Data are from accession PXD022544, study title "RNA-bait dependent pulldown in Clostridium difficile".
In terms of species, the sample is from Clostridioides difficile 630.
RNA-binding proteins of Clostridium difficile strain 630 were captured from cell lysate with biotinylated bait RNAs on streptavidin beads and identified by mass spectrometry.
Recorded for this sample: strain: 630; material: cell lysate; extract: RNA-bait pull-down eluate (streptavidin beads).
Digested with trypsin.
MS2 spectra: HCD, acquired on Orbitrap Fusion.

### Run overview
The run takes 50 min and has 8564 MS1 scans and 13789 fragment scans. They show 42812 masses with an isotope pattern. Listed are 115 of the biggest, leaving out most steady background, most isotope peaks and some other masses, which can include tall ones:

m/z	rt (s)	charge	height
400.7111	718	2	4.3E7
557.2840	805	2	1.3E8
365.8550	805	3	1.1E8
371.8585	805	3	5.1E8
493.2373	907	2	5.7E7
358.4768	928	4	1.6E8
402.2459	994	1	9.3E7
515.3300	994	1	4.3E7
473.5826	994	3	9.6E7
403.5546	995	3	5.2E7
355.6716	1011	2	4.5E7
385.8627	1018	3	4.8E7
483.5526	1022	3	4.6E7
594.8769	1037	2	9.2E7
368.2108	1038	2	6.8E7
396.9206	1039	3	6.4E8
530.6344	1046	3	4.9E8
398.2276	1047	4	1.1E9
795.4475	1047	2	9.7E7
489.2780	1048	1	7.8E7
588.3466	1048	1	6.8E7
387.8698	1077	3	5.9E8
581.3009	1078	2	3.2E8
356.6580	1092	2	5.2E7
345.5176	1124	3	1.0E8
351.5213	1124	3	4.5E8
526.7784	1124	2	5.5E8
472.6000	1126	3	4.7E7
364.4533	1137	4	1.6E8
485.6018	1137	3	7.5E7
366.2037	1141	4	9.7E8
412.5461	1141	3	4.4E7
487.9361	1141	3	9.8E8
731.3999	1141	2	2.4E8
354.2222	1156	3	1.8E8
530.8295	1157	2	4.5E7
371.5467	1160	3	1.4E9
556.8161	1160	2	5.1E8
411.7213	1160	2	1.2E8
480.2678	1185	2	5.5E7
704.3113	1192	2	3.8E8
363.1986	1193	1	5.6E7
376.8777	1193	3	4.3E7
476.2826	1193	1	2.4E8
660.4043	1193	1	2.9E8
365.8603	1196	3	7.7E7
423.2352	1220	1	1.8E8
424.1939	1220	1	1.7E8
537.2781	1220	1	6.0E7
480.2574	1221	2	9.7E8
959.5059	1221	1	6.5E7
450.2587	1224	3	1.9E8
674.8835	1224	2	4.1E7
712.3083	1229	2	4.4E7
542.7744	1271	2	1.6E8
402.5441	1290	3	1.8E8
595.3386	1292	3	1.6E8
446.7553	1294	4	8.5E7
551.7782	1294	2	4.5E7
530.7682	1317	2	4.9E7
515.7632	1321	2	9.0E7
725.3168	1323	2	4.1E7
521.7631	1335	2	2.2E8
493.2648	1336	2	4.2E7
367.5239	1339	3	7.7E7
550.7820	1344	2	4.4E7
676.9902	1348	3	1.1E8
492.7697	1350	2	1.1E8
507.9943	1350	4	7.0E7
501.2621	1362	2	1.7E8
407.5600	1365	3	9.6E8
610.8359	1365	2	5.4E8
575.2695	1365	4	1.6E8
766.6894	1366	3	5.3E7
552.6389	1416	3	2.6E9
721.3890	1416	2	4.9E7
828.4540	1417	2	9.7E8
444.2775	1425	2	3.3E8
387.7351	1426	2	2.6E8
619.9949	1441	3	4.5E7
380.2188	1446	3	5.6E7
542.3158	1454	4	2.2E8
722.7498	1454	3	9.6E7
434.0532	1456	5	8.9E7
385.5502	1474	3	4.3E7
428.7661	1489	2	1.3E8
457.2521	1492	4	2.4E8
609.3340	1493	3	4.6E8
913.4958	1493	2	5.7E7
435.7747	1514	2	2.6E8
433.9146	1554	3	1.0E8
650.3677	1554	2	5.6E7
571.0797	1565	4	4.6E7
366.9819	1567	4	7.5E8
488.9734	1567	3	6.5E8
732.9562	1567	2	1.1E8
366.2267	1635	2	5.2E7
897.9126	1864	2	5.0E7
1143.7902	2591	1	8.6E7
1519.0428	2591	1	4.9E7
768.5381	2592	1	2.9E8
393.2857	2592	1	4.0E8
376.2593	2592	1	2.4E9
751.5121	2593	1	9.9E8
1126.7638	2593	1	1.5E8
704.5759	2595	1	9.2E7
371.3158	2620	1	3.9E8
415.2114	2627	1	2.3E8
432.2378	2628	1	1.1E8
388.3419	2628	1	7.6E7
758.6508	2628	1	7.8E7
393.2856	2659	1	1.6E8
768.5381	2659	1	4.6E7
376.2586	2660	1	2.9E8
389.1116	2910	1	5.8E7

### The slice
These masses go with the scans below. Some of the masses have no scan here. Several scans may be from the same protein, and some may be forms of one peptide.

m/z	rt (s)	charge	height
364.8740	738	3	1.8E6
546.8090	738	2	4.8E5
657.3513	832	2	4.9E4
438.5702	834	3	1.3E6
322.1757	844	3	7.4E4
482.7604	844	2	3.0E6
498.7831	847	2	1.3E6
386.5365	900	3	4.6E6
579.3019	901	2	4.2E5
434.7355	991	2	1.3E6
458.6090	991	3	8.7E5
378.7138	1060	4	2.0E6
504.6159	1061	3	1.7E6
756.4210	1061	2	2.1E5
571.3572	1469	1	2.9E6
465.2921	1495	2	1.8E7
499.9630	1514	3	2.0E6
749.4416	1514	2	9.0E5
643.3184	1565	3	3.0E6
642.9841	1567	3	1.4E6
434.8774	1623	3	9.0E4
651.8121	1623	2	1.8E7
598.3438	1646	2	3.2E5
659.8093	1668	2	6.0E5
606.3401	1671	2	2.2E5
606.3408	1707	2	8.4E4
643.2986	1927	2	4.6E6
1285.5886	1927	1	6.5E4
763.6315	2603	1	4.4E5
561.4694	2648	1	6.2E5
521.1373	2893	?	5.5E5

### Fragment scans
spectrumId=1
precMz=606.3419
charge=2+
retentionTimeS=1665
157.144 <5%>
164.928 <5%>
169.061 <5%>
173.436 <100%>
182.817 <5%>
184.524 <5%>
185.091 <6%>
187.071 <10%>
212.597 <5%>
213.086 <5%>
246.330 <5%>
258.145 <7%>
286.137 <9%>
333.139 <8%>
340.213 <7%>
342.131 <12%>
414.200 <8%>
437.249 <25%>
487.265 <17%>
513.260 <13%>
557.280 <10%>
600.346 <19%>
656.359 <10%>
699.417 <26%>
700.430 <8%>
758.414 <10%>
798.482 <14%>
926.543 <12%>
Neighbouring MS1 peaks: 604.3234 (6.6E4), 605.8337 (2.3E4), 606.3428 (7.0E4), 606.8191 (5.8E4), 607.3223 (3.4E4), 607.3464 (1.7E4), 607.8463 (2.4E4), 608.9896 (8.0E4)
Top candidate: (ac)-SGVQVVIGTPGR
Certainty: 0.90
Protein: ATP-dependent RNA helicase CshA (CD630_07610, Q189V7)
Assignments:
* 169.06 = b2-H2O
* 187.07 = b2
* 258.15 = a3
* 286.14 = b3
* 414.20 = b4
* 487.27 = y5
* 513.26 = b5
* 600.35 = y6
* 699.42 = y7
* 798.48 = y8
* 926.54 = y9

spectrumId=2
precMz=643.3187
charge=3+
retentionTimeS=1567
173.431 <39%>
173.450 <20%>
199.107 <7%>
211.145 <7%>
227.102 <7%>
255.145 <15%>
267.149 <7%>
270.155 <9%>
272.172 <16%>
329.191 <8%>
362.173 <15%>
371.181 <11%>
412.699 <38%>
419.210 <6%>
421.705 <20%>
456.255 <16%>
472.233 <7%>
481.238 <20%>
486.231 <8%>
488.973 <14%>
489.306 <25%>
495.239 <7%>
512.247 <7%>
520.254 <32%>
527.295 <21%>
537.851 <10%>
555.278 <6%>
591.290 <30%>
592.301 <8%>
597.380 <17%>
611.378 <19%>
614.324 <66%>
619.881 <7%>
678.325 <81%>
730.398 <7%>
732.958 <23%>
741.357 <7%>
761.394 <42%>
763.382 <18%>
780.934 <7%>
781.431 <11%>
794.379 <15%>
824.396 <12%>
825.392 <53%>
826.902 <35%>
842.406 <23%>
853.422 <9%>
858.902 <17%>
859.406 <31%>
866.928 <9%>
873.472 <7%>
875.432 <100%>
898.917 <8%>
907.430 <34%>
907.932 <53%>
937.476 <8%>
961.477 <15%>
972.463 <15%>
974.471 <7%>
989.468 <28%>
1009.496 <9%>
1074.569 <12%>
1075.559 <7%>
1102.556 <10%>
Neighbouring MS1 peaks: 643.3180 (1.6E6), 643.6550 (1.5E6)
Top candidate: IPEERQTTFFSATM(ox)PR isolated at M+1
Certainty: 0.99
Protein: ATP-dependent RNA helicase CshA (CD630_07610, Q189V7)
Assignments:
* 211.15 = b2
* 255.15 = y2-NH3
* 272.17 = y2
* 419.21 = y3
* 456.26 = y4-CH4SO
* 512.25 = PEER internal
* 520.25 = y4
* 527.30 = y5-CH4SO
* 591.29 = y5
* 614.32 = y6-CH4SO
* 678.33 = y6
* 741.36 = PEERQT internal
* 761.39 = y7-CH4SO
* 794.38 = y13++
* 825.39 = y7
* 826.90 = y14-CH4SO++
* 858.90 = y14++
* 859.41 = y14++ M+1
* 875.43 = y15-CH4SO++
* 898.92 = y15-NH3++
* 907.43 = y15++
* 907.93 = y15++ M+1
* 937.48 = b8-H2O
* 972.46 = y8
* 1102.56 = b9

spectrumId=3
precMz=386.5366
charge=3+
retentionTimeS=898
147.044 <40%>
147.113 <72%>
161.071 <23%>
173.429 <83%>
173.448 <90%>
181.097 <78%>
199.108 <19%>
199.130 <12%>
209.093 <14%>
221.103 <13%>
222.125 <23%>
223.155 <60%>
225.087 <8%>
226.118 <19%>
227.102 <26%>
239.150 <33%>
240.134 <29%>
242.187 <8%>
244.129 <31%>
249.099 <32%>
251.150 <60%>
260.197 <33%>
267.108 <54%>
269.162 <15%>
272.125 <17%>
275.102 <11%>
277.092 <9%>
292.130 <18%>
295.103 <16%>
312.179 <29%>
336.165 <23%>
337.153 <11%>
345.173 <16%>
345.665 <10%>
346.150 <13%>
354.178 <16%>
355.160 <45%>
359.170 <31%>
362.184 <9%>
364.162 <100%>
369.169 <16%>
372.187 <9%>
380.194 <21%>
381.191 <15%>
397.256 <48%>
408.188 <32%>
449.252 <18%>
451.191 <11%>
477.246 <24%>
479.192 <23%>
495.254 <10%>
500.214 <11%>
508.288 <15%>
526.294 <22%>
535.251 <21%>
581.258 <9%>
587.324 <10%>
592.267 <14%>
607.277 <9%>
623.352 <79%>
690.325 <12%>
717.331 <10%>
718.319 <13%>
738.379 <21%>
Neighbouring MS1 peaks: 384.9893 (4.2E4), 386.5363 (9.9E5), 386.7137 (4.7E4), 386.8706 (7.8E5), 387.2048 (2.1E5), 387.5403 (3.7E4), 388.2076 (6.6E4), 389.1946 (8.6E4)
Top candidate: YQKDPEHIK
Certainty: 0.99
Protein: ATP-dependent RNA helicase CshA (CD630_07610, Q189V7)
Assignments:
* 147.11 = y1
* 199.13 = y3++
* 242.19 = y2-H2O
* 260.20 = y2
* 275.10 = b2-NH3
* 292.13 = b2
* 312.18 = y5++
* 346.15 = PEH-H2O internal
* 362.18 = EHI-H2O internal
* 364.16 = PEH internal
* 372.19 = QKD internal
* 380.19 = EHI internal
* 397.26 = y3
* 477.25 = PEHI internal
* 479.19 = DPEH internal
* 508.29 = y4-H2O
* 526.29 = y4
* 535.25 = b4
* 623.35 = y5
* 738.38 = y6

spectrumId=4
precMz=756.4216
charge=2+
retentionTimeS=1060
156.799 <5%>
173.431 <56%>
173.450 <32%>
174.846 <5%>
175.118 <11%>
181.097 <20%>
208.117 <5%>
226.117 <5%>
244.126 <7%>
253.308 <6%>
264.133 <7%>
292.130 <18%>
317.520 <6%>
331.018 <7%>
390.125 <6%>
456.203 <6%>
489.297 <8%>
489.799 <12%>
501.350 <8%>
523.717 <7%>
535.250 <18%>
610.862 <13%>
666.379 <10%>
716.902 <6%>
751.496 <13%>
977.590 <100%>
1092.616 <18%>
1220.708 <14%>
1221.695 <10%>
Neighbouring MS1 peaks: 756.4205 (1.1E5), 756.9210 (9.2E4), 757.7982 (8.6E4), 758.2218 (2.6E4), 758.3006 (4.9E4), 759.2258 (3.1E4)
Compared with scan 3, this peptide measures about 354.24 Da heavier. Shared peaks include that scan's b2 and b4. Moved by the same mass, divided by the ion's charge: scan 3's y1 to 501.35 (y4 here), y3 to 751.50 (y6 here), y5 to 977.59 (y8 here), y5++ to 489.30 (y8++ here), y6 to 1092.62 (y9 here).
Top candidate: YQKDPEHIKVVR
Certainty: 0.99
Protein: ATP-dependent RNA helicase CshA (CD630_07610, Q189V7)
Assignments:
* 175.12 = y1
* 264.13 = a2
* 292.13 = b2
* 489.30 = y8++
* 501.35 = y4
* 535.25 = b4
* 610.86 = y10++
* 666.38 = y11-NH3++
* 751.50 = y6
* 977.59 = y8
* 1092.62 = y9
* 1220.71 = y10

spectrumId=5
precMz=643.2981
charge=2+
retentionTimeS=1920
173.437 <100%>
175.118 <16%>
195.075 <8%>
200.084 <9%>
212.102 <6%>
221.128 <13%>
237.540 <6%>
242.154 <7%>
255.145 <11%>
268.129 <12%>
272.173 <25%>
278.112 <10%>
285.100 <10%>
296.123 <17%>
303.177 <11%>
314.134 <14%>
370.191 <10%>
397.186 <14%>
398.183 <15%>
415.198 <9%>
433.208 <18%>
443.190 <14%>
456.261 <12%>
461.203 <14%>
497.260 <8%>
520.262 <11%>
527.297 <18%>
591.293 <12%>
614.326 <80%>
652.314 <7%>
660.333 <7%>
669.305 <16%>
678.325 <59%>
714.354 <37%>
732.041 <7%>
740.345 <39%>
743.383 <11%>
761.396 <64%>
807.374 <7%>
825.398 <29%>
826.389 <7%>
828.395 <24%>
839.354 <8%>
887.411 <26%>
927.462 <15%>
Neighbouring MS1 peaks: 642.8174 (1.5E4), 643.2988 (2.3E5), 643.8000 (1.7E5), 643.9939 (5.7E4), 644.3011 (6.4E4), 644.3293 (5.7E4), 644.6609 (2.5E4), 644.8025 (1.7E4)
Top candidate: (pyro)-QTTFFSATM(ox)PR
Certainty: 0.99
Protein: ATP-dependent RNA helicase CshA (CD630_07610, Q189V7)
Assignments:
* 175.12 = y1
* 195.08 = b2-H2O
* 255.15 = y2-NH3
* 272.17 = y2
* 296.12 = b3-H2O
* 314.13 = b3
* 433.21 = a4
* 443.19 = b4-H2O
* 461.20 = b4
* 520.26 = y4
* 527.30 = y5-CH4SO
* 591.29 = y5
* 614.33 = y6-CH4SO
* 678.33 = y6
* 761.40 = y7-CH4SO
* 807.37 = y7-H2O
* 825.40 = y7

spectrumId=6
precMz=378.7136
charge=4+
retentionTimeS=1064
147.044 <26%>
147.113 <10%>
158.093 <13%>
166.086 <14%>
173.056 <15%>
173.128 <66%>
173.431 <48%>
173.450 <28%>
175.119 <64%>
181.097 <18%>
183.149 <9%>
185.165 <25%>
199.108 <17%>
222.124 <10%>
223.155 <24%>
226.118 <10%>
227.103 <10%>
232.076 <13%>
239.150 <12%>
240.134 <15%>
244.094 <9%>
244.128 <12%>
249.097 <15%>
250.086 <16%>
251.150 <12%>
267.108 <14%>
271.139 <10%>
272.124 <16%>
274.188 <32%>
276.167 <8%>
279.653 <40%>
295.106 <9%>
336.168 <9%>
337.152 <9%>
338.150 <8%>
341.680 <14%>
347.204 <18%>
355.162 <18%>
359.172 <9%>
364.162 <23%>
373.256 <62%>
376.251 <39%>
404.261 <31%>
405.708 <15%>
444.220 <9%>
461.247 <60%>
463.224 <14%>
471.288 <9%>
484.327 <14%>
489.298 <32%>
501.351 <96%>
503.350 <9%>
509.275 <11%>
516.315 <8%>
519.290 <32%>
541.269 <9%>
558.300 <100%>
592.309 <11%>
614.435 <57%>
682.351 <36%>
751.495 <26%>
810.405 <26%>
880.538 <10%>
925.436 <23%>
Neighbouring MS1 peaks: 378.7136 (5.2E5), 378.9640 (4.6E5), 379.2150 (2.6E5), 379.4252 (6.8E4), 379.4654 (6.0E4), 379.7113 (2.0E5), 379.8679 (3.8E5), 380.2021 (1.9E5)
The same neutral mass as scan 4, at another charge and at about the same time. Shared peaks include scan 4's y1, y4, y6 and y8++.
Top candidate: YQKDPEHIKVVR
Certainty: 0.99
Protein: ATP-dependent RNA helicase CshA (CD630_07610, Q189V7)
Assignments:
* 158.09 = y1-NH3
* 175.12 = y1
* 274.19 = y2
* 364.16 = PEH internal
* 373.26 = y3
* 376.25 = y6++
* 484.33 = y4-NH3
* 489.30 = y8++
* 501.35 = y4
* 614.44 = y5
* 751.50 = y6
* 880.54 = y7

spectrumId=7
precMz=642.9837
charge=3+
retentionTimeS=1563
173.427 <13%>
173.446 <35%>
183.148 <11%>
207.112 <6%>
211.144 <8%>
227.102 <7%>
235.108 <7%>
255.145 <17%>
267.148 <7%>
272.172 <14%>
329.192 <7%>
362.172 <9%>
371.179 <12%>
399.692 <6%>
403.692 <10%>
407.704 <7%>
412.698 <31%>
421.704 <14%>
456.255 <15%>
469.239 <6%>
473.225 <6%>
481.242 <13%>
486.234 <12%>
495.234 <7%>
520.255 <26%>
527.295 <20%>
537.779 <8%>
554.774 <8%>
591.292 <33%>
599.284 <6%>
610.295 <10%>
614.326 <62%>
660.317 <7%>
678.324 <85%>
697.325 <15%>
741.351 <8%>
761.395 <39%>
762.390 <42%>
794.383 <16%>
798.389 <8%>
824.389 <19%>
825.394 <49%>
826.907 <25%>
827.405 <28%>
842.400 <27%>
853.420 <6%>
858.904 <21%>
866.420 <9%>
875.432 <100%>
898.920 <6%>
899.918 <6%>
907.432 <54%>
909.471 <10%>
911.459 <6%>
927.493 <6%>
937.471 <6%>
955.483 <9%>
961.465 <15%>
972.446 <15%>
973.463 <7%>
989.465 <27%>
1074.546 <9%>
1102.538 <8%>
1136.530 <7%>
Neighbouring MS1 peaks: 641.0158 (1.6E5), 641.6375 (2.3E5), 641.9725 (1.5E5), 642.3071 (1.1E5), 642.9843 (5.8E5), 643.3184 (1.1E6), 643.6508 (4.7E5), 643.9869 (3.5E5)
Against scan 5, this peptide measures about 641.35 Da heavier. Shared peaks include that scan's y2, y4, y5, y6 and y7. Shifted by that mass: that scan's b3 to 955.48 (b8 here).
Top candidate: IPEERQTTFFSATM(ox)PR
Certainty: 0.99
Protein: ATP-dependent RNA helicase CshA (CD630_07610, Q189V7)
Assignments:
* 183.15 = a2
* 211.14 = b2
* 255.15 = y2-NH3
* 272.17 = y2
* 456.26 = y4-CH4SO
* 469.24 = b8-H2O++
* 520.26 = y4
* 527.30 = y5-CH4SO
* 591.29 = y5
* 614.33 = y6-CH4SO
* 660.32 = y6-H2O
* 678.32 = y6
* 741.35 = PEERQT internal
* 761.40 = y7-CH4SO
* 794.38 = y13++
* 825.39 = y7
* 826.91 = y14-CH4SO++
* 827.41 = y14-CH4SO++ M+1
* 858.90 = y14++
* 875.43 = y15-CH4SO++
* 898.92 = y15-NH3++
* 907.43 = y15++
* 927.49 = a8
* 937.47 = b8-H2O
* 955.48 = b8

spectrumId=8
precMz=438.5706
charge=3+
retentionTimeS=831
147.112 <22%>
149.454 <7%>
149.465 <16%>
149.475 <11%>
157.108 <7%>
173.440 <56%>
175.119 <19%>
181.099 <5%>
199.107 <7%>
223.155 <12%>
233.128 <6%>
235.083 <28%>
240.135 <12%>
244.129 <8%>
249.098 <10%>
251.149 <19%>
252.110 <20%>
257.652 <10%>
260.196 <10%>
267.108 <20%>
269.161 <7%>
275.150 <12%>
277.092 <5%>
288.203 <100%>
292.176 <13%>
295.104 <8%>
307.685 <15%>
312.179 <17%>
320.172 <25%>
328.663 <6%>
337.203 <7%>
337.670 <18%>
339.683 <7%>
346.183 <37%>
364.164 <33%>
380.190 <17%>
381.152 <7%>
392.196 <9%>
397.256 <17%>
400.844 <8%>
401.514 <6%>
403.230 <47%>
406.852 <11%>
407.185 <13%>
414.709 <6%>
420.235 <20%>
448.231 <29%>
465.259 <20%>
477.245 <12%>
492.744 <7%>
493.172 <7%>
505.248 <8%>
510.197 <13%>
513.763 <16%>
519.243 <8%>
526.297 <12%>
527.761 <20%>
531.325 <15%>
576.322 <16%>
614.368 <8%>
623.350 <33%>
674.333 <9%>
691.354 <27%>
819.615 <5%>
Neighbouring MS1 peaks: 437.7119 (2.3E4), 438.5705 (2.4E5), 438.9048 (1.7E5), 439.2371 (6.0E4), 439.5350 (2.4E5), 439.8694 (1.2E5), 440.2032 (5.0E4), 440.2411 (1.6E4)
Relative to scan 3, the neutral mass is about 156.10 Da heavier. The peaks in common include scan 3's y1, y2, y3, y4, y5 and y5++. Moved by the same mass: that scan's b2 to 448.23 (b3 here), b4 to 691.35 (b5 here).
Top candidate: RYQKDPEHIK
Certainty: 0.99
Protein: ATP-dependent RNA helicase CshA (CD630_07610, Q189V7)
Assignments:
* 147.11 = y1
* 260.20 = y2
* 292.18 = a2
* 312.18 = y5++
* 320.17 = b2
* 337.67 = b5-NH3++
* 346.18 = b5++
* 364.16 = PEH internal
* 380.19 = EHI internal
* 397.26 = y3
* 420.24 = a3
* 448.23 = b3
* 477.25 = PEHI internal
* 519.24 = b8-NH3++
* 526.30 = y4
* 527.76 = b8++
* 576.32 = b4
* 623.35 = y5
* 674.33 = b5-NH3
* 691.35 = b5

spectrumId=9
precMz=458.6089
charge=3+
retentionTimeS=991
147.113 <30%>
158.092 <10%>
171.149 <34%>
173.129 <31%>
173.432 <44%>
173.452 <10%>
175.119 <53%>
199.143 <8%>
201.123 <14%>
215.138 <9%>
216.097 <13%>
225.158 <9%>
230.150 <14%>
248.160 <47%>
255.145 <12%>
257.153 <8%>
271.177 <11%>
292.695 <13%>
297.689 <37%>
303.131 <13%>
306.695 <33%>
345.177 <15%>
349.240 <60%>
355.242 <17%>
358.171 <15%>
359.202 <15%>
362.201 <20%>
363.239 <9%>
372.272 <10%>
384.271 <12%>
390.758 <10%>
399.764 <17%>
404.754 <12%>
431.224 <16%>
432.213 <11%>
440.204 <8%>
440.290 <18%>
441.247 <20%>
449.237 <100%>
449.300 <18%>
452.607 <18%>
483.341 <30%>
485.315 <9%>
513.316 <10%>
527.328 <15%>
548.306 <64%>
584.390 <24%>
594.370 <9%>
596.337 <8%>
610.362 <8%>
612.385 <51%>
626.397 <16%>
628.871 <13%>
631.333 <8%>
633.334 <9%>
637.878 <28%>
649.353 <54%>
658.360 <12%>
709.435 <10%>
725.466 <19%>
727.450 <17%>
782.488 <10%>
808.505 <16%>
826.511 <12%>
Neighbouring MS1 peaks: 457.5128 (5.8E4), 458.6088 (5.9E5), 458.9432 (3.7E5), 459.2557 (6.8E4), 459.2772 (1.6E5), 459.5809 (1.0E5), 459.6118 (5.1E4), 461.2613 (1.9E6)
Top candidate: VVRKELTVSNTK
Certainty: 0.99
Protein: ATP-dependent RNA helicase CshA (CD630_07610, Q189V7)
Assignments:
* 147.11 = y1
* 171.15 = a2
* 173.13 = TV-CO internal
* 199.14 = b2
* 201.12 = TV internal
* 215.14 = LT internal
* 216.10 = NT internal
* 230.15 = y2-H2O
* 248.16 = y2
* 297.69 = b5-H2O++
* 303.13 = SNT internal
* 306.70 = b5++
* 345.18 = y3-NH3
* 355.24 = b3
* 362.20 = y3
* 363.24 = b6++
* 384.27 = VRK internal
* 404.75 = b7-H2O++
* 431.22 = y4-H2O
* 432.21 = y4-NH3
* 449.24 = y4
* 452.61 = parent-H2O+++
* 483.34 = b4
* 513.32 = VRKE internal
* 527.33 = RKEL internal
* 548.31 = y5
* 584.39 = a5
* 594.37 = b5-H2O
* 612.39 = b5
* 628.87 = y11-H2O++
* 631.33 = y6-H2O
* 637.88 = y11++
* 649.35 = y6
* 725.47 = b6
* 808.51 = b7-H2O
* 826.51 = b7

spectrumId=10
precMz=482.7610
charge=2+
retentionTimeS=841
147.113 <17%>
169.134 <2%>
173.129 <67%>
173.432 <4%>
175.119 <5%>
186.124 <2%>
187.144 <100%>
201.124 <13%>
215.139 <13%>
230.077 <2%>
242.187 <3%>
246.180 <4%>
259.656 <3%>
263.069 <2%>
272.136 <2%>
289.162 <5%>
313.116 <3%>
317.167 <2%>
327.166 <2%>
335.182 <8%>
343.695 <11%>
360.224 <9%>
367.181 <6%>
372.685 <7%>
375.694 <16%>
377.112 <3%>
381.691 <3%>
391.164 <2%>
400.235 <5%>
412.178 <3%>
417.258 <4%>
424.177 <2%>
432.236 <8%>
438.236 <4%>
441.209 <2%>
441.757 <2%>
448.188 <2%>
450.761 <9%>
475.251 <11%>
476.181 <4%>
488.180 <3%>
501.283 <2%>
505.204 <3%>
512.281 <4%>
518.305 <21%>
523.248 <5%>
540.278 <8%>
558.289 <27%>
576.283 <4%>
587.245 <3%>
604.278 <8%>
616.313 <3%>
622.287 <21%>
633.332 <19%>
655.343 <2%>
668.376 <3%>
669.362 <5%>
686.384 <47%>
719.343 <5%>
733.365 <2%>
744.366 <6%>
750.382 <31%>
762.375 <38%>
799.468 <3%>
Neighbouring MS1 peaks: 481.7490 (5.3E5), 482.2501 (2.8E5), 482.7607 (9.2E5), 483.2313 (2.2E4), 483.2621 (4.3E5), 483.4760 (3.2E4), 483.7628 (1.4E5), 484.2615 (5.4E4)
Top candidate: TLKM(ox)DNVK
Certainty: 0.99
Protein: ATP-dependent RNA helicase CshA (CD630_07610, Q189V7)
Assignments:
* 147.11 = y1
* 187.14 = a2
* 215.14 = b2
* 246.18 = y2
* 343.70 = y6-CH4SO++
* 360.22 = y3
* 367.18 = y6-NH3++
* 375.69 = y6++
* 377.11 = M(ox)DN internal
* 391.16 = KM(ox)D internal
* 400.24 = y7-CH4SO++
* 432.24 = y7++
* 450.76 = parent-CH4SO++
* 475.25 = y4
* 476.18 = M(ox)DNV internal
* 505.20 = KM(ox)DN internal
* 558.29 = y5-CH4SO
* 604.28 = y5-H2O
* 622.29 = y5
* 655.34 = b6-CH4SO
* 686.38 = y6-CH4SO
* 719.34 = b6
* 750.38 = y6
* 799.47 = y7-CH4SO
Probably mixed in: SLEDTKNR [z=2] - y1 175.12, b2 201.12, y2 289.16, y3 417.26, y4 518.31, y5 633.33, y6 762.38

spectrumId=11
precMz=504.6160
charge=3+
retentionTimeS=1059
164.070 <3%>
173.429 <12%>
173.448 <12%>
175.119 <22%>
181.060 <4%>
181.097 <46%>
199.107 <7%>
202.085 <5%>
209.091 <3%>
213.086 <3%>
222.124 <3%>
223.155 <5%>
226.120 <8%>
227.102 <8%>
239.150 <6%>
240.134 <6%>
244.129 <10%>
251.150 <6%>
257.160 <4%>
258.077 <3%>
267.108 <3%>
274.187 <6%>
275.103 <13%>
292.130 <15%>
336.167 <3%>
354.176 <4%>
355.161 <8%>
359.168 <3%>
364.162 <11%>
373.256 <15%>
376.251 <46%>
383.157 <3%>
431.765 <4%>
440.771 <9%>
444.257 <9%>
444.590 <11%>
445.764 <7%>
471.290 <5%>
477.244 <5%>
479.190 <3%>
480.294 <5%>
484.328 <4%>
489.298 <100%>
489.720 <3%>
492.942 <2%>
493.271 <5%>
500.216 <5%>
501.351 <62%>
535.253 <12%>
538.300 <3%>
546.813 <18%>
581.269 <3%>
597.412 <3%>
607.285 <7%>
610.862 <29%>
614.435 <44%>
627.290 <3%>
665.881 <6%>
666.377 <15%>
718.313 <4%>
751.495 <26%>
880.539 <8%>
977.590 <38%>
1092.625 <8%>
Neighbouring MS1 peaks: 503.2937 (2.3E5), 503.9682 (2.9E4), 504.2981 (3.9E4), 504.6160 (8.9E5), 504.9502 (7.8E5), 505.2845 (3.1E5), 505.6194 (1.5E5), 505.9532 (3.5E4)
The same neutral mass as scan 6, at another charge and at about the same time. The peaks in common include that scan's y2, y3, y4, y5, y6, y6++, y7 and y8++.
Top candidate: YQKDPEHIKVVR
Certainty: 0.99
Protein: ATP-dependent RNA helicase CshA (CD630_07610, Q189V7)
Assignments:
* 175.12 = y1
* 199.11 = PE-CO internal
* 209.09 = PE-H2O internal
* 213.09 = DP internal
* 223.16 = HI-CO internal
* 227.10 = PE internal
* 244.13 = KD internal
* 251.15 = HI internal
* 257.16 = y2-NH3
* 267.11 = EH internal
* 274.19 = y2
* 275.10 = b2-NH3
* 292.13 = b2
* 364.16 = PEH internal
* 373.26 = y3
* 376.25 = y6++
* 431.77 = y7-H2O++
* 440.77 = y7++
* 477.24 = PEHI internal
* 479.19 = DPEH internal
* 480.29 = y8-H2O++
* 484.33 = y4-NH3
* 489.30 = y8++
* 501.35 = y4
* 535.25 = b4
* 538.30 = y9-NH3++
* 546.81 = y9++
* 597.41 = y5-NH3
* 610.86 = y10++
* 614.44 = y5
* 665.88 = y11-H2O++
* 666.38 = y11-NH3++
* 751.50 = y6
* 880.54 = y7
* 977.59 = y8
* 1092.63 = y9

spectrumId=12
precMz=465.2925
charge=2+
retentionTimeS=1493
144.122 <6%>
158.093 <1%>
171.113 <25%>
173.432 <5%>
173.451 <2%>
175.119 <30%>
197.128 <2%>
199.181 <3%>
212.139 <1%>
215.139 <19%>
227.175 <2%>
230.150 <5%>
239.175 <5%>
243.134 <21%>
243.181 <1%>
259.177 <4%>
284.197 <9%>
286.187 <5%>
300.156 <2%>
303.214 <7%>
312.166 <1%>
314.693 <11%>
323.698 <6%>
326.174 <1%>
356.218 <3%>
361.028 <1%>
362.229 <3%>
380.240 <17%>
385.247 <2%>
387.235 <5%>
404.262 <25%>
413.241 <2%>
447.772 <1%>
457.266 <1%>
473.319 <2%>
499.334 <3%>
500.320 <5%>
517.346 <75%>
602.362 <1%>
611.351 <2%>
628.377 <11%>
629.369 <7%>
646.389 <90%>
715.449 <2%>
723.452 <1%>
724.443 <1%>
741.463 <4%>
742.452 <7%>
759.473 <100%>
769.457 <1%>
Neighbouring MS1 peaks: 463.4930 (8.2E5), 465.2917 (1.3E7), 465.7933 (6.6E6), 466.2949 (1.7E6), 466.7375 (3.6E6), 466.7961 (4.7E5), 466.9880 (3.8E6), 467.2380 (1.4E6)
Top candidate: GILELTKR
Certainty: 0.99
Protein: ATP-dependent RNA helicase CshA (CD630_07610, Q189V7)
Assignments:
* 158.09 = y1-NH3
* 171.11 = b2
* 175.12 = y1
* 197.13 = LT-H2O internal
* 199.18 = IL-CO internal
* 212.14 = TK-H2O internal
* 215.14 = LT internal
* 227.18 = IL internal
* 230.15 = TK internal
* 243.13 = LE internal
* 259.18 = y4++
* 284.20 = b3
* 286.19 = y2-NH3
* 303.21 = y2
* 314.69 = y5-H2O++
* 323.70 = y5++
* 356.22 = ILE internal
* 380.24 = y6++
* 385.25 = a4
* 387.24 = y3-NH3
* 404.26 = y3
* 413.24 = b4
* 457.27 = LELT internal
* 499.33 = y4-H2O
* 500.32 = y4-NH3
* 517.35 = y4
* 628.38 = y5-H2O
* 646.39 = y5
* 741.46 = y6-H2O
* 742.45 = y6-NH3
* 759.47 = y6

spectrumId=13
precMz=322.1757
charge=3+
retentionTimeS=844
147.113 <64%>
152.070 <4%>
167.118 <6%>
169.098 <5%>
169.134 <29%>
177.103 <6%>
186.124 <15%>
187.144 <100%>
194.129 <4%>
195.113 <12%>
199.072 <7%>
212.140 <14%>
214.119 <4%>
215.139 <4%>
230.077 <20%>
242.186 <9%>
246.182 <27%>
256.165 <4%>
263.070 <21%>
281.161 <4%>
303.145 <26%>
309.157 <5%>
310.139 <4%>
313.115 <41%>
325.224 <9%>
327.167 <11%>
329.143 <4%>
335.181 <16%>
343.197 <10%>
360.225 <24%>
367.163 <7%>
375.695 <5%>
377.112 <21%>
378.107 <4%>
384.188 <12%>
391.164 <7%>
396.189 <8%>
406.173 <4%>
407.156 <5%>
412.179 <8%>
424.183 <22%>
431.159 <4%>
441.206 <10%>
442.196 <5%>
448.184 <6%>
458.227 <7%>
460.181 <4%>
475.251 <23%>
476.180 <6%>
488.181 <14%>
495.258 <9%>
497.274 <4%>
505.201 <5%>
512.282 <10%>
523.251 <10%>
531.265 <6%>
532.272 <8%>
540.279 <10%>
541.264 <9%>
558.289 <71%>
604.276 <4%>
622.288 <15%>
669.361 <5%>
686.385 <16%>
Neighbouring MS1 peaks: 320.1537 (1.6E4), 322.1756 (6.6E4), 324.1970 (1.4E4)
Same neutral mass as scan 10, in a different charge state and at about the same time. Recurring here: scan 10's b2, y1, y2, y3, y4, y5 and y6++.
Top candidate: TLKM(ox)DNVK
Certainty: 0.99
Protein: ATP-dependent RNA helicase CshA (CD630_07610, Q189V7)
Assignments:
* 147.11 = y1
* 187.14 = a2
* 215.14 = b2
* 246.18 = y2
* 325.22 = b3-H2O
* 329.14 = DNV internal
* 343.20 = y3-NH3
* 360.23 = y3
* 375.70 = y6++
* 377.11 = M(ox)DN internal
* 391.16 = KM(ox)D internal
* 458.23 = y4-NH3
* 475.25 = y4
* 476.18 = M(ox)DNV internal
* 558.29 = y5-CH4SO
* 604.28 = y5-H2O
* 622.29 = y5
* 686.39 = y6-CH4SO

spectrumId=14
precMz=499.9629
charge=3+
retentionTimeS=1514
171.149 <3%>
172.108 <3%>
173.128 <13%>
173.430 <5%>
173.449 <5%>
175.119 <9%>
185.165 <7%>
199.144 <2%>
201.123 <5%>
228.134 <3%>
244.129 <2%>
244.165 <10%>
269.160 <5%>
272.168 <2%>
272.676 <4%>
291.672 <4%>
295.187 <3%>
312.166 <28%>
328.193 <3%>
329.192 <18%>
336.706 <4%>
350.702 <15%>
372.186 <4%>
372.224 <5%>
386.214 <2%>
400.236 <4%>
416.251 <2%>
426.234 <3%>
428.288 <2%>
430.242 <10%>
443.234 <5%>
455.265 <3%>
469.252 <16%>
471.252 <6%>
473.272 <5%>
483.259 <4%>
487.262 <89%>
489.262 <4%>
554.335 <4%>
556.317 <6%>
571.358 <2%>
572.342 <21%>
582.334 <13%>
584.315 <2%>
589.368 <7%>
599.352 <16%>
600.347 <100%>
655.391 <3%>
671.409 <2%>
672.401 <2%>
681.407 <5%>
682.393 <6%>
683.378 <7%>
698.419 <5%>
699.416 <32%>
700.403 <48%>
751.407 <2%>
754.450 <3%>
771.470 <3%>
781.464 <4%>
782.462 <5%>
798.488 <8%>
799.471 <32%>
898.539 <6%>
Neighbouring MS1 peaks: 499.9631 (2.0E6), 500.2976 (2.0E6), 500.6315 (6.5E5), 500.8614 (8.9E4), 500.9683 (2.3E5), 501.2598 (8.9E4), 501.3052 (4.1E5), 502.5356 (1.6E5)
Against scan 1, the neutral mass is about 286.20 Da heavier. The peaks in common include that scan's y5, y6, y7 and y8. Shifted by that mass: scan 1's b2 to 473.27 (b5 here), b3 to 572.34 (b6 here), b4 to 700.40 (b7 here), b5 to 799.47 (b8 here).
Top candidate: SLKSGVQVVIGTPGR
Certainty: 0.99
Protein: ATP-dependent RNA helicase CshA (CD630_07610, Q189V7)
Assignments:
* 171.15 = VV-CO internal
* 173.13 = a2
* 175.12 = y1
* 199.14 = VV internal
* 201.12 = b2
* 228.13 = b5-H2O++
* 244.13 = SGV internal
* 291.67 = y6-H2O++
* 312.17 = y3-NH3
* 329.19 = y3
* 350.70 = b7++
* 372.19 = SGVQ internal
* 372.22 = KSGV internal
* 400.24 = b8++
* 416.25 = b4
* 430.24 = y4
* 455.27 = b5-H2O
* 469.25 = y5-H2O
* 473.27 = b5
* 487.26 = y5
* 554.34 = b6-H2O
* 572.34 = b6
* 582.33 = y6-H2O
* 600.35 = y6
* 672.40 = a7
* 681.41 = y7-H2O
* 682.39 = b7-H2O
* 683.38 = b7-NH3
* 699.42 = y7
* 700.40 = b7
* 771.47 = a8
* 781.46 = b8-H2O
* 798.49 = y8
* 799.47 = b8
* 898.54 = b9

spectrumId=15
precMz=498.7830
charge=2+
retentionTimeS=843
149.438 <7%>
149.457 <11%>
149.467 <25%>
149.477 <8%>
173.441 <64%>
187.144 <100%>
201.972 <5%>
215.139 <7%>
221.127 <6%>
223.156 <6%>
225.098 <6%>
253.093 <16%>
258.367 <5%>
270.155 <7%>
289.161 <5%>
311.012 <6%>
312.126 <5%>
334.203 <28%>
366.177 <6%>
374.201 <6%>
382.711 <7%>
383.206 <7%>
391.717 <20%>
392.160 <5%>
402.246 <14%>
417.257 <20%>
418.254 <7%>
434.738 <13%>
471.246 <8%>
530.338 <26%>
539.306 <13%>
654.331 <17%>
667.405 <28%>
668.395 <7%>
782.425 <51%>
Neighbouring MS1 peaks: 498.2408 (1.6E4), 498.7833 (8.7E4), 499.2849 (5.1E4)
Top candidate: TIDHINRK
Certainty: 0.75
Alternative assignments: none of these [0.25]
Protein: ATP-dependent RNA helicase CshA (CD630_07610, Q189V7), if the peptide is right
Assignments:
* 187.14 = a2
* 215.14 = b2
* 225.10 = DH-CO internal
* 253.09 = DH internal
* 334.20 = y5++
* 366.18 = IDH internal
* 382.71 = y6-H2O++
* 383.21 = y6-NH3++
* 391.72 = y6++
* 417.26 = y3
* 530.34 = y4
* 667.41 = y5
* 782.43 = y6

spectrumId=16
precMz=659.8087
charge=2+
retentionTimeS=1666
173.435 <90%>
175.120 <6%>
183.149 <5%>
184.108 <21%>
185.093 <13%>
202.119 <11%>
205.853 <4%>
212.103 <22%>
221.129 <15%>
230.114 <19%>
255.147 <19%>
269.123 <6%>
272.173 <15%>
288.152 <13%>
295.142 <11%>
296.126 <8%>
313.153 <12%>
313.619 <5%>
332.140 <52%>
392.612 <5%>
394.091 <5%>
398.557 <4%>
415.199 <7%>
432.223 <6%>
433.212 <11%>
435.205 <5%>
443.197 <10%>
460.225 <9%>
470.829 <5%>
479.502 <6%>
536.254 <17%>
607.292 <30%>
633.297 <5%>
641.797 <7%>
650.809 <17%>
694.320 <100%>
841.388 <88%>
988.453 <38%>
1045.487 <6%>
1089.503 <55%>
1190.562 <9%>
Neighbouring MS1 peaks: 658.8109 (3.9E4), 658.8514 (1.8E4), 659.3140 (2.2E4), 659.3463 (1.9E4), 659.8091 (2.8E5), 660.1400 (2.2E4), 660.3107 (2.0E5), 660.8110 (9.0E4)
Top candidate: QTTFFSATM(diox)PR
Certainty: 0.90
Protein: ATP-dependent RNA helicase CshA (CD630_07610, Q189V7)
Assignments:
* 175.12 = y1
* 202.12 = a2
* 212.10 = b2-H2O
* 230.11 = b2
* 255.15 = y2-NH3
* 272.17 = y2
* 295.14 = y5-H2O++
* 313.15 = b3-H2O
* 435.21 = y3
* 460.23 = b4-H2O
* 536.25 = y4
* 607.29 = y5
* 650.81 = parent-H2O++
* 694.32 = y6
* 841.39 = y7
* 988.45 = y8
* 1089.50 = y9
* 1190.56 = y10

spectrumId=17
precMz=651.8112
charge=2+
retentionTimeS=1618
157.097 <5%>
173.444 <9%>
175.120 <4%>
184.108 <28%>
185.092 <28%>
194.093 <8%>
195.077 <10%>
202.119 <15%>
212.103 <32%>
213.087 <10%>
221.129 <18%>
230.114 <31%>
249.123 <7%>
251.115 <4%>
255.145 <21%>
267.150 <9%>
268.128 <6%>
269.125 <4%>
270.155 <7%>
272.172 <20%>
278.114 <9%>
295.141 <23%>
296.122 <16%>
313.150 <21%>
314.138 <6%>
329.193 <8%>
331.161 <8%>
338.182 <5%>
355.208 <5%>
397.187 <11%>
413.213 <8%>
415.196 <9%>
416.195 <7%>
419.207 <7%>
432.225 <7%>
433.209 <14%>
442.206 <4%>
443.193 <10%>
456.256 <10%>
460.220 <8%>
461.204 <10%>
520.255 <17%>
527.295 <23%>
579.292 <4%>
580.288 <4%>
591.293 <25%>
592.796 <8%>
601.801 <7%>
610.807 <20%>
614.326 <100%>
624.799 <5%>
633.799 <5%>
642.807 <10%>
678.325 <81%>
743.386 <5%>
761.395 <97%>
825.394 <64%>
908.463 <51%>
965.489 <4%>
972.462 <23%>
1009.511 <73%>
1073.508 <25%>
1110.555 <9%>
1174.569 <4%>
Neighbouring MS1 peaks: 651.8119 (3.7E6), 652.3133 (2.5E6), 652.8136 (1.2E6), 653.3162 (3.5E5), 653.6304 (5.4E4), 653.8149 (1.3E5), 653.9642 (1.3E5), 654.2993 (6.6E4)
Against scan 5, this peptide measures about 17.03 Da heavier. Recurring here: that scan's y1, y2, y4, y5, y6 and y7. Shifted by that mass: that scan's b3 to 331.16.
Top candidate: QTTFFSATM(ox)PR
Certainty: 0.99
Protein: ATP-dependent RNA helicase CshA (CD630_07610, Q189V7)
Assignments:
* 175.12 = y1
* 202.12 = a2
* 212.10 = b2-H2O
* 213.09 = b2-NH3
* 230.11 = b2
* 255.15 = y2-NH3
* 272.17 = y2
* 313.15 = b3-H2O
* 314.14 = b3-NH3
* 331.16 = b3
* 355.21 = y3-CH4SO
* 419.21 = y3
* 456.26 = y4-CH4SO
* 460.22 = b4-H2O
* 461.20 = b4-NH3
* 520.26 = y4
* 527.30 = y5-CH4SO
* 591.29 = y5
* 614.33 = y6-CH4SO
* 642.81 = parent-H2O++
* 678.33 = y6
* 761.40 = y7-CH4SO
* 825.39 = y7
* 908.46 = y8-CH4SO
* 972.46 = y8
* 1009.51 = y9-CH4SO
* 1073.51 = y9
* 1110.56 = y10-CH4SO

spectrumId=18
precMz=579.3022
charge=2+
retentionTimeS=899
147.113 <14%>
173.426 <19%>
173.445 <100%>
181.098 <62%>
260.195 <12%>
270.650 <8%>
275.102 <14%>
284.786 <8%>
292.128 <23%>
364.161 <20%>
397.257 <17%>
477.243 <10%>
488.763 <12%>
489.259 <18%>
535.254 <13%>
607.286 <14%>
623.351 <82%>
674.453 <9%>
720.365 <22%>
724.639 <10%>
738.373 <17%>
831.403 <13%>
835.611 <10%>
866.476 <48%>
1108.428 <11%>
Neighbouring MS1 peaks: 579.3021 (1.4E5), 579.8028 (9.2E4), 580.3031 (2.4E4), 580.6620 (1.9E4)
Same neutral mass as scan 3, in a different charge state and at about the same time. The peaks in common include that scan's b2, b4, y1, y2, y3, y5 and y6.
Top candidate: YQKDPEHIK
Certainty: 0.99
Protein: ATP-dependent RNA helicase CshA (CD630_07610, Q189V7)
Assignments:
* 147.11 = y1
* 260.20 = y2
* 275.10 = b2-NH3
* 292.13 = b2
* 364.16 = PEH internal
* 397.26 = y3
* 477.24 = PEHI internal
* 488.76 = y8-H2O++
* 489.26 = y8-NH3++
* 535.25 = b4
* 623.35 = y5
* 720.37 = y6-H2O
* 738.37 = y6
* 866.48 = y7

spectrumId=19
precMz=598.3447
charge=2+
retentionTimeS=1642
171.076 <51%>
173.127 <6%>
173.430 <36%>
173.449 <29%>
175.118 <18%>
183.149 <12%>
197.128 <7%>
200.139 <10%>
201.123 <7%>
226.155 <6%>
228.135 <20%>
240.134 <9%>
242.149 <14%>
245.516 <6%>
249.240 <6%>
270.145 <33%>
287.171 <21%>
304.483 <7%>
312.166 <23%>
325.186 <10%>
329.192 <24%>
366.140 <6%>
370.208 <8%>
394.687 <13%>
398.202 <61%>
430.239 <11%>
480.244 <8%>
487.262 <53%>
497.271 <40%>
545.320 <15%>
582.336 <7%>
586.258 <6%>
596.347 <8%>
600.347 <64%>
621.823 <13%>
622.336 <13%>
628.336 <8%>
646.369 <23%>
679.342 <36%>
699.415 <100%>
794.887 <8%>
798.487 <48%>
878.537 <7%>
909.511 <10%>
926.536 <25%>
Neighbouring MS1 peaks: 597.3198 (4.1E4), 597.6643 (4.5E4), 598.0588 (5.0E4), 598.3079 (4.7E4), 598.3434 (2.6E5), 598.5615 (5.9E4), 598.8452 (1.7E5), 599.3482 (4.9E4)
Against scan 1, the neutral mass is about 15.99 Da lighter. Recurring here: that scan's y5, y6, y7, y8 and y9. Shifted by that mass: scan 1's b2 to 171.08, b3 to 270.15, b4 to 398.20, b5 to 497.27.
Top candidate: (+26)-SGVQVVIGTPGR
Certainty: 0.90
Protein: ATP-dependent RNA helicase CshA (CD630_07610, Q189V7)
Assignments:
* 171.08 = b2
* 175.12 = y1
* 200.14 = VQ-CO internal
* 228.14 = VQ internal
* 242.15 = a3
* 270.15 = b3
* 312.17 = y3-NH3
* 329.19 = y3
* 370.21 = a4
* 398.20 = b4
* 430.24 = y4
* 480.24 = b5-NH3
* 487.26 = y5
* 497.27 = b5
* 582.34 = y6-H2O
* 596.35 = b6
* 600.35 = y6
* 699.42 = y7
* 798.49 = y8
* 909.51 = y9-NH3
* 926.54 = y9

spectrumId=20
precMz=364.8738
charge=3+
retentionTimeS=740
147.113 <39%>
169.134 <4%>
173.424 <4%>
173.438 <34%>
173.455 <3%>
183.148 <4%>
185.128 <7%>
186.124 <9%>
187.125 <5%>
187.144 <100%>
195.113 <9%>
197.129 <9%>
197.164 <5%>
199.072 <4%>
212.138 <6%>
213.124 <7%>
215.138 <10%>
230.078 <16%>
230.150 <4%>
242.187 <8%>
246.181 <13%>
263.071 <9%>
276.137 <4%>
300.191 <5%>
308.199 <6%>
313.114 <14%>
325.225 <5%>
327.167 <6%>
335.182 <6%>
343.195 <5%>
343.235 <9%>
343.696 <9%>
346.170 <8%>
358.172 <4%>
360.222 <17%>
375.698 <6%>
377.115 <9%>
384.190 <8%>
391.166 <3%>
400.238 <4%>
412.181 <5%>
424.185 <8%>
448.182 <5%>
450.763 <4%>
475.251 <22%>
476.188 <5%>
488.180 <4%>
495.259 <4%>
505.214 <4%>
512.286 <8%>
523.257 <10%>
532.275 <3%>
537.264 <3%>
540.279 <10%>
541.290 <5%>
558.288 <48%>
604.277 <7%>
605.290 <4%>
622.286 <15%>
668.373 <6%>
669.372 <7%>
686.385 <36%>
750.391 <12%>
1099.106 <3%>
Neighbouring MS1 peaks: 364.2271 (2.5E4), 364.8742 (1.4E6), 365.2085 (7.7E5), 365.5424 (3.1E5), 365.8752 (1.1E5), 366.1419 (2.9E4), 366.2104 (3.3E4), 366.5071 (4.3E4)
Compared with scan 10, this peptide measures about 128.09 Da heavier. Shared peaks include scan 10's y1, y2, y3, y4, y5, y6 and y6++. Shifted by that mass: scan 10's b2 to 343.24 (b3 here).
Top candidate: KTLKM(ox)DNVK
Certainty: 0.98
Protein: ATP-dependent RNA helicase CshA (CD630_07610, Q189V7)
Assignments:
* 147.11 = y1
* 212.14 = b2-H2O
* 213.12 = b2-NH3
* 230.15 = b2
* 246.18 = y2
* 325.23 = b3-H2O
* 343.20 = y3-NH3
* 343.24 = b3
* 343.70 = y6-CH4SO++
* 360.22 = y3
* 375.70 = y6++
* 377.12 = M(ox)DN internal
* 391.17 = KM(ox)D internal
* 475.25 = y4
* 558.29 = y5-CH4SO
* 604.28 = y5-H2O
* 622.29 = y5
* 686.39 = y6-CH4SO
* 750.39 = y6

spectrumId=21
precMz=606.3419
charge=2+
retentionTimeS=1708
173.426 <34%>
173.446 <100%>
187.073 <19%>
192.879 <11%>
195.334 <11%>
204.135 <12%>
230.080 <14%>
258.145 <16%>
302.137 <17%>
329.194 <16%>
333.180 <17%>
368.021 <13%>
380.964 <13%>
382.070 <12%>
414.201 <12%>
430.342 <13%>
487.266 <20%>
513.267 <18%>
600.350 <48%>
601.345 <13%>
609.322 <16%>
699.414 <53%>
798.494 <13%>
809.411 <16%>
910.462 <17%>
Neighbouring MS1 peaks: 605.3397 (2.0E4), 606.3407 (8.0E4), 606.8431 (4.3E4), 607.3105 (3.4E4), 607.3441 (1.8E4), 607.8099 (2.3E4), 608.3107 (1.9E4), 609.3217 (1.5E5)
Same precursor as scan 1. Recurring here: scan 1's b2, b4, b5, y5, y6, y7 and y8.
Top candidate: (ac)-SGVQVVIGTPGR
Certainty: 0.80
Alternative assignments: none of these [0.20]
Protein: ATP-dependent RNA helicase CshA (CD630_07610, Q189V7), if the peptide is right
Assignments:
* 187.07 = b2
* 258.15 = a3
* 329.19 = y3
* 414.20 = b4
* 487.27 = y5
* 513.27 = b5
* 600.35 = y6
* 699.41 = y7
* 798.49 = y8

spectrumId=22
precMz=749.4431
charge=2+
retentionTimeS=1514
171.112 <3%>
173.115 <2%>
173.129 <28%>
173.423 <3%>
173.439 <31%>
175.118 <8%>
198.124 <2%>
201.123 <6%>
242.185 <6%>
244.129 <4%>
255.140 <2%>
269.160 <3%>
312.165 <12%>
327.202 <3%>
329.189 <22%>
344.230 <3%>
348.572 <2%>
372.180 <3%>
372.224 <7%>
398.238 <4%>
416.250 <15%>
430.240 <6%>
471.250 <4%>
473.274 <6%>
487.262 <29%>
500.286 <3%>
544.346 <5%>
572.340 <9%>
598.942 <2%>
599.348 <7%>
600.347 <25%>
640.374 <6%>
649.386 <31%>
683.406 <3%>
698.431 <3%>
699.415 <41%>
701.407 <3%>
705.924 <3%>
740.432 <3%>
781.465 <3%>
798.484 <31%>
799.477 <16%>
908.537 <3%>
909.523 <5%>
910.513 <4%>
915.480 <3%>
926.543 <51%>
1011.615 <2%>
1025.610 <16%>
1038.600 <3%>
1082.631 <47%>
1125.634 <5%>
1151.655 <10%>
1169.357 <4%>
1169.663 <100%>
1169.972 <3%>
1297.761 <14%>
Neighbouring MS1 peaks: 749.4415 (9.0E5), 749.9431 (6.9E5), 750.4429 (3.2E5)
Same neutral mass as scan 14, at another charge and at about the same time. The peaks in common include scan 14's b6, y1, y3, y4, y5, y6, y7 and y8.
Top candidate: SLKSGVQVVIGTPGR
Certainty: 0.99
Protein: ATP-dependent RNA helicase CshA (CD630_07610, Q189V7)
Assignments:
* 171.11 = IG internal
* 173.13 = a2
* 175.12 = y1
* 201.12 = b2
* 242.19 = LK internal
* 244.13 = SGV internal
* 312.17 = y3-NH3
* 327.20 = VQV internal
* 329.19 = y3
* 372.22 = KSGV internal
* 398.24 = b4-H2O
* 416.25 = b4
* 430.24 = y4
* 473.27 = b5
* 487.26 = y5
* 544.35 = a6
* 572.34 = b6
* 600.35 = y6
* 640.37 = y13-H2O++
* 649.39 = y13++
* 699.42 = y7
* 705.92 = y14++
* 740.43 = parent-H2O++
* 781.47 = b8-H2O
* 798.48 = y8
* 908.54 = y9-H2O
* 909.52 = y9-NH3
* 926.54 = y9
* 1011.62 = b10
* 1025.61 = y10
* 1082.63 = y11
* 1151.66 = y12-H2O
* 1169.66 = y12
* 1297.76 = y13

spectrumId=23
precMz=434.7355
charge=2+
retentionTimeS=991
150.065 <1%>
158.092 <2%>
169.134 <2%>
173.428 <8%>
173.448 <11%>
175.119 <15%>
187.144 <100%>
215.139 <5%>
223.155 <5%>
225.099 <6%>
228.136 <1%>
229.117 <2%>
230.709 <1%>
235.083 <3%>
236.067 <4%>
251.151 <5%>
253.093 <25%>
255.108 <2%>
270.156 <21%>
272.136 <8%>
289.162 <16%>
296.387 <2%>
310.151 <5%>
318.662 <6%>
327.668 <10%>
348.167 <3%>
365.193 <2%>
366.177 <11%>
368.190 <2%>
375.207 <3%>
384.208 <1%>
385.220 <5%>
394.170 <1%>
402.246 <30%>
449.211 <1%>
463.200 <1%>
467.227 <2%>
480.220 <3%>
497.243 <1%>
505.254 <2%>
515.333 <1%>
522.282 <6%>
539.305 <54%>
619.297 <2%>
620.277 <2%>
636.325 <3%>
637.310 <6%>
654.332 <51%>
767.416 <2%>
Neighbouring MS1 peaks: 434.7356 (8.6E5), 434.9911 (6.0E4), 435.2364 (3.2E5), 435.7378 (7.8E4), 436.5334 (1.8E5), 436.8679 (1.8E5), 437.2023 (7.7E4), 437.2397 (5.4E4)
Top candidate: TIDHINR
Certainty: 0.99
Protein: ATP-dependent RNA helicase CshA (CD630_07610, Q189V7)
Assignments:
* 158.09 = y1-NH3
* 175.12 = y1
* 187.14 = a2
* 215.14 = b2
* 223.16 = HI-CO internal
* 225.10 = DH-CO internal
* 228.14 = IN internal
* 229.12 = ID internal
* 251.15 = HI internal
* 253.09 = DH internal
* 270.16 = y4++
* 272.14 = y2-NH3
* 289.16 = y2
* 318.66 = y5-H2O++
* 327.67 = y5++
* 365.19 = HIN internal
* 366.18 = IDH internal
* 375.21 = y6-H2O++
* 384.21 = y6++
* 385.22 = y3-NH3
* 402.25 = y3
* 449.21 = b4-H2O
* 467.23 = b4
* 480.22 = DHIN internal
* 522.28 = y4-NH3
* 539.31 = y4
* 636.33 = y5-H2O
* 637.31 = y5-NH3
* 654.33 = y5
* 767.42 = y6

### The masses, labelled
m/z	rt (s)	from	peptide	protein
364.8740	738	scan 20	KTLKM(ox)DNVK	ATP-dependent RNA helicase CshA (Q189V7)
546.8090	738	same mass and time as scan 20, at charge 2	KTLKM(ox)DNVK	ATP-dependent RNA helicase CshA (Q189V7)
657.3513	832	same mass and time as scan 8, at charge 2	RYQKDPEHIK	ATP-dependent RNA helicase CshA (Q189V7)
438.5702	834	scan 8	RYQKDPEHIK	ATP-dependent RNA helicase CshA (Q189V7)
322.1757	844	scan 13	TLKM(ox)DNVK	ATP-dependent RNA helicase CshA (Q189V7)
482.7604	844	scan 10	TLKM(ox)DNVK	ATP-dependent RNA helicase CshA (Q189V7)
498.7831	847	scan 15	TIDHINRK (uncertain)	ATP-dependent RNA helicase CshA (Q189V7), if the peptide is right
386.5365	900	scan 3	YQKDPEHIK	ATP-dependent RNA helicase CshA (Q189V7)
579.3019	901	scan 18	YQKDPEHIK	ATP-dependent RNA helicase CshA (Q189V7)
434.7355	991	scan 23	TIDHINR	ATP-dependent RNA helicase CshA (Q189V7)
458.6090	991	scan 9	VVRKELTVSNTK	ATP-dependent RNA helicase CshA (Q189V7)
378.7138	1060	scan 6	YQKDPEHIKVVR	ATP-dependent RNA helicase CshA (Q189V7)
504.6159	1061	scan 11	YQKDPEHIKVVR	ATP-dependent RNA helicase CshA (Q189V7)
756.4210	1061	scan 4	YQKDPEHIKVVR	ATP-dependent RNA helicase CshA (Q189V7)
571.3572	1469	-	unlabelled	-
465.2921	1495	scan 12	GILELTKR	ATP-dependent RNA helicase CshA (Q189V7)
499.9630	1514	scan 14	SLKSGVQVVIGTPGR	ATP-dependent RNA helicase CshA (Q189V7)
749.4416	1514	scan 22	SLKSGVQVVIGTPGR	ATP-dependent RNA helicase CshA (Q189V7)
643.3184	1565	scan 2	IPEERQTTFFSATM(ox)PR isolated at M+1	ATP-dependent RNA helicase CshA (Q189V7)
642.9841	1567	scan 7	IPEERQTTFFSATM(ox)PR	ATP-dependent RNA helicase CshA (Q189V7)
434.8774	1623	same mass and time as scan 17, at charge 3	QTTFFSATM(ox)PR	ATP-dependent RNA helicase CshA (Q189V7)
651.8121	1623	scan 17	QTTFFSATM(ox)PR	ATP-dependent RNA helicase CshA (Q189V7)
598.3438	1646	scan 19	(+26)-SGVQVVIGTPGR	ATP-dependent RNA helicase CshA (Q189V7)
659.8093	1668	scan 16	QTTFFSATM(diox)PR	ATP-dependent RNA helicase CshA (Q189V7)
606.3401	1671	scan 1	(ac)-SGVQVVIGTPGR	ATP-dependent RNA helicase CshA (Q189V7)
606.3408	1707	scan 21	(ac)-SGVQVVIGTPGR (uncertain)	ATP-dependent RNA helicase CshA (Q189V7), if the peptide is right
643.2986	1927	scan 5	(pyro)-QTTFFSATM(ox)PR	ATP-dependent RNA helicase CshA (Q189V7)
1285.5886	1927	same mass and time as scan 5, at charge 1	(pyro)-QTTFFSATM(ox)PR	ATP-dependent RNA helicase CshA (Q189V7)
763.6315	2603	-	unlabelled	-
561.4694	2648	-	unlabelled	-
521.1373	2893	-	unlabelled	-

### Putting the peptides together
- Scans 1, 2, 3, 4, 5, 6, 7, 8, 9, 10, 11, 12, 13, 14, 16, 17, 18, 19, 20, 22 and 23: 12 peptides of ATP-dependent RNA helicase CshA (CD630_07610, Q189V7). These scans cover residues 119-149 and 175-219 of its 537 residues. Scans 15 and 21 may belong here too.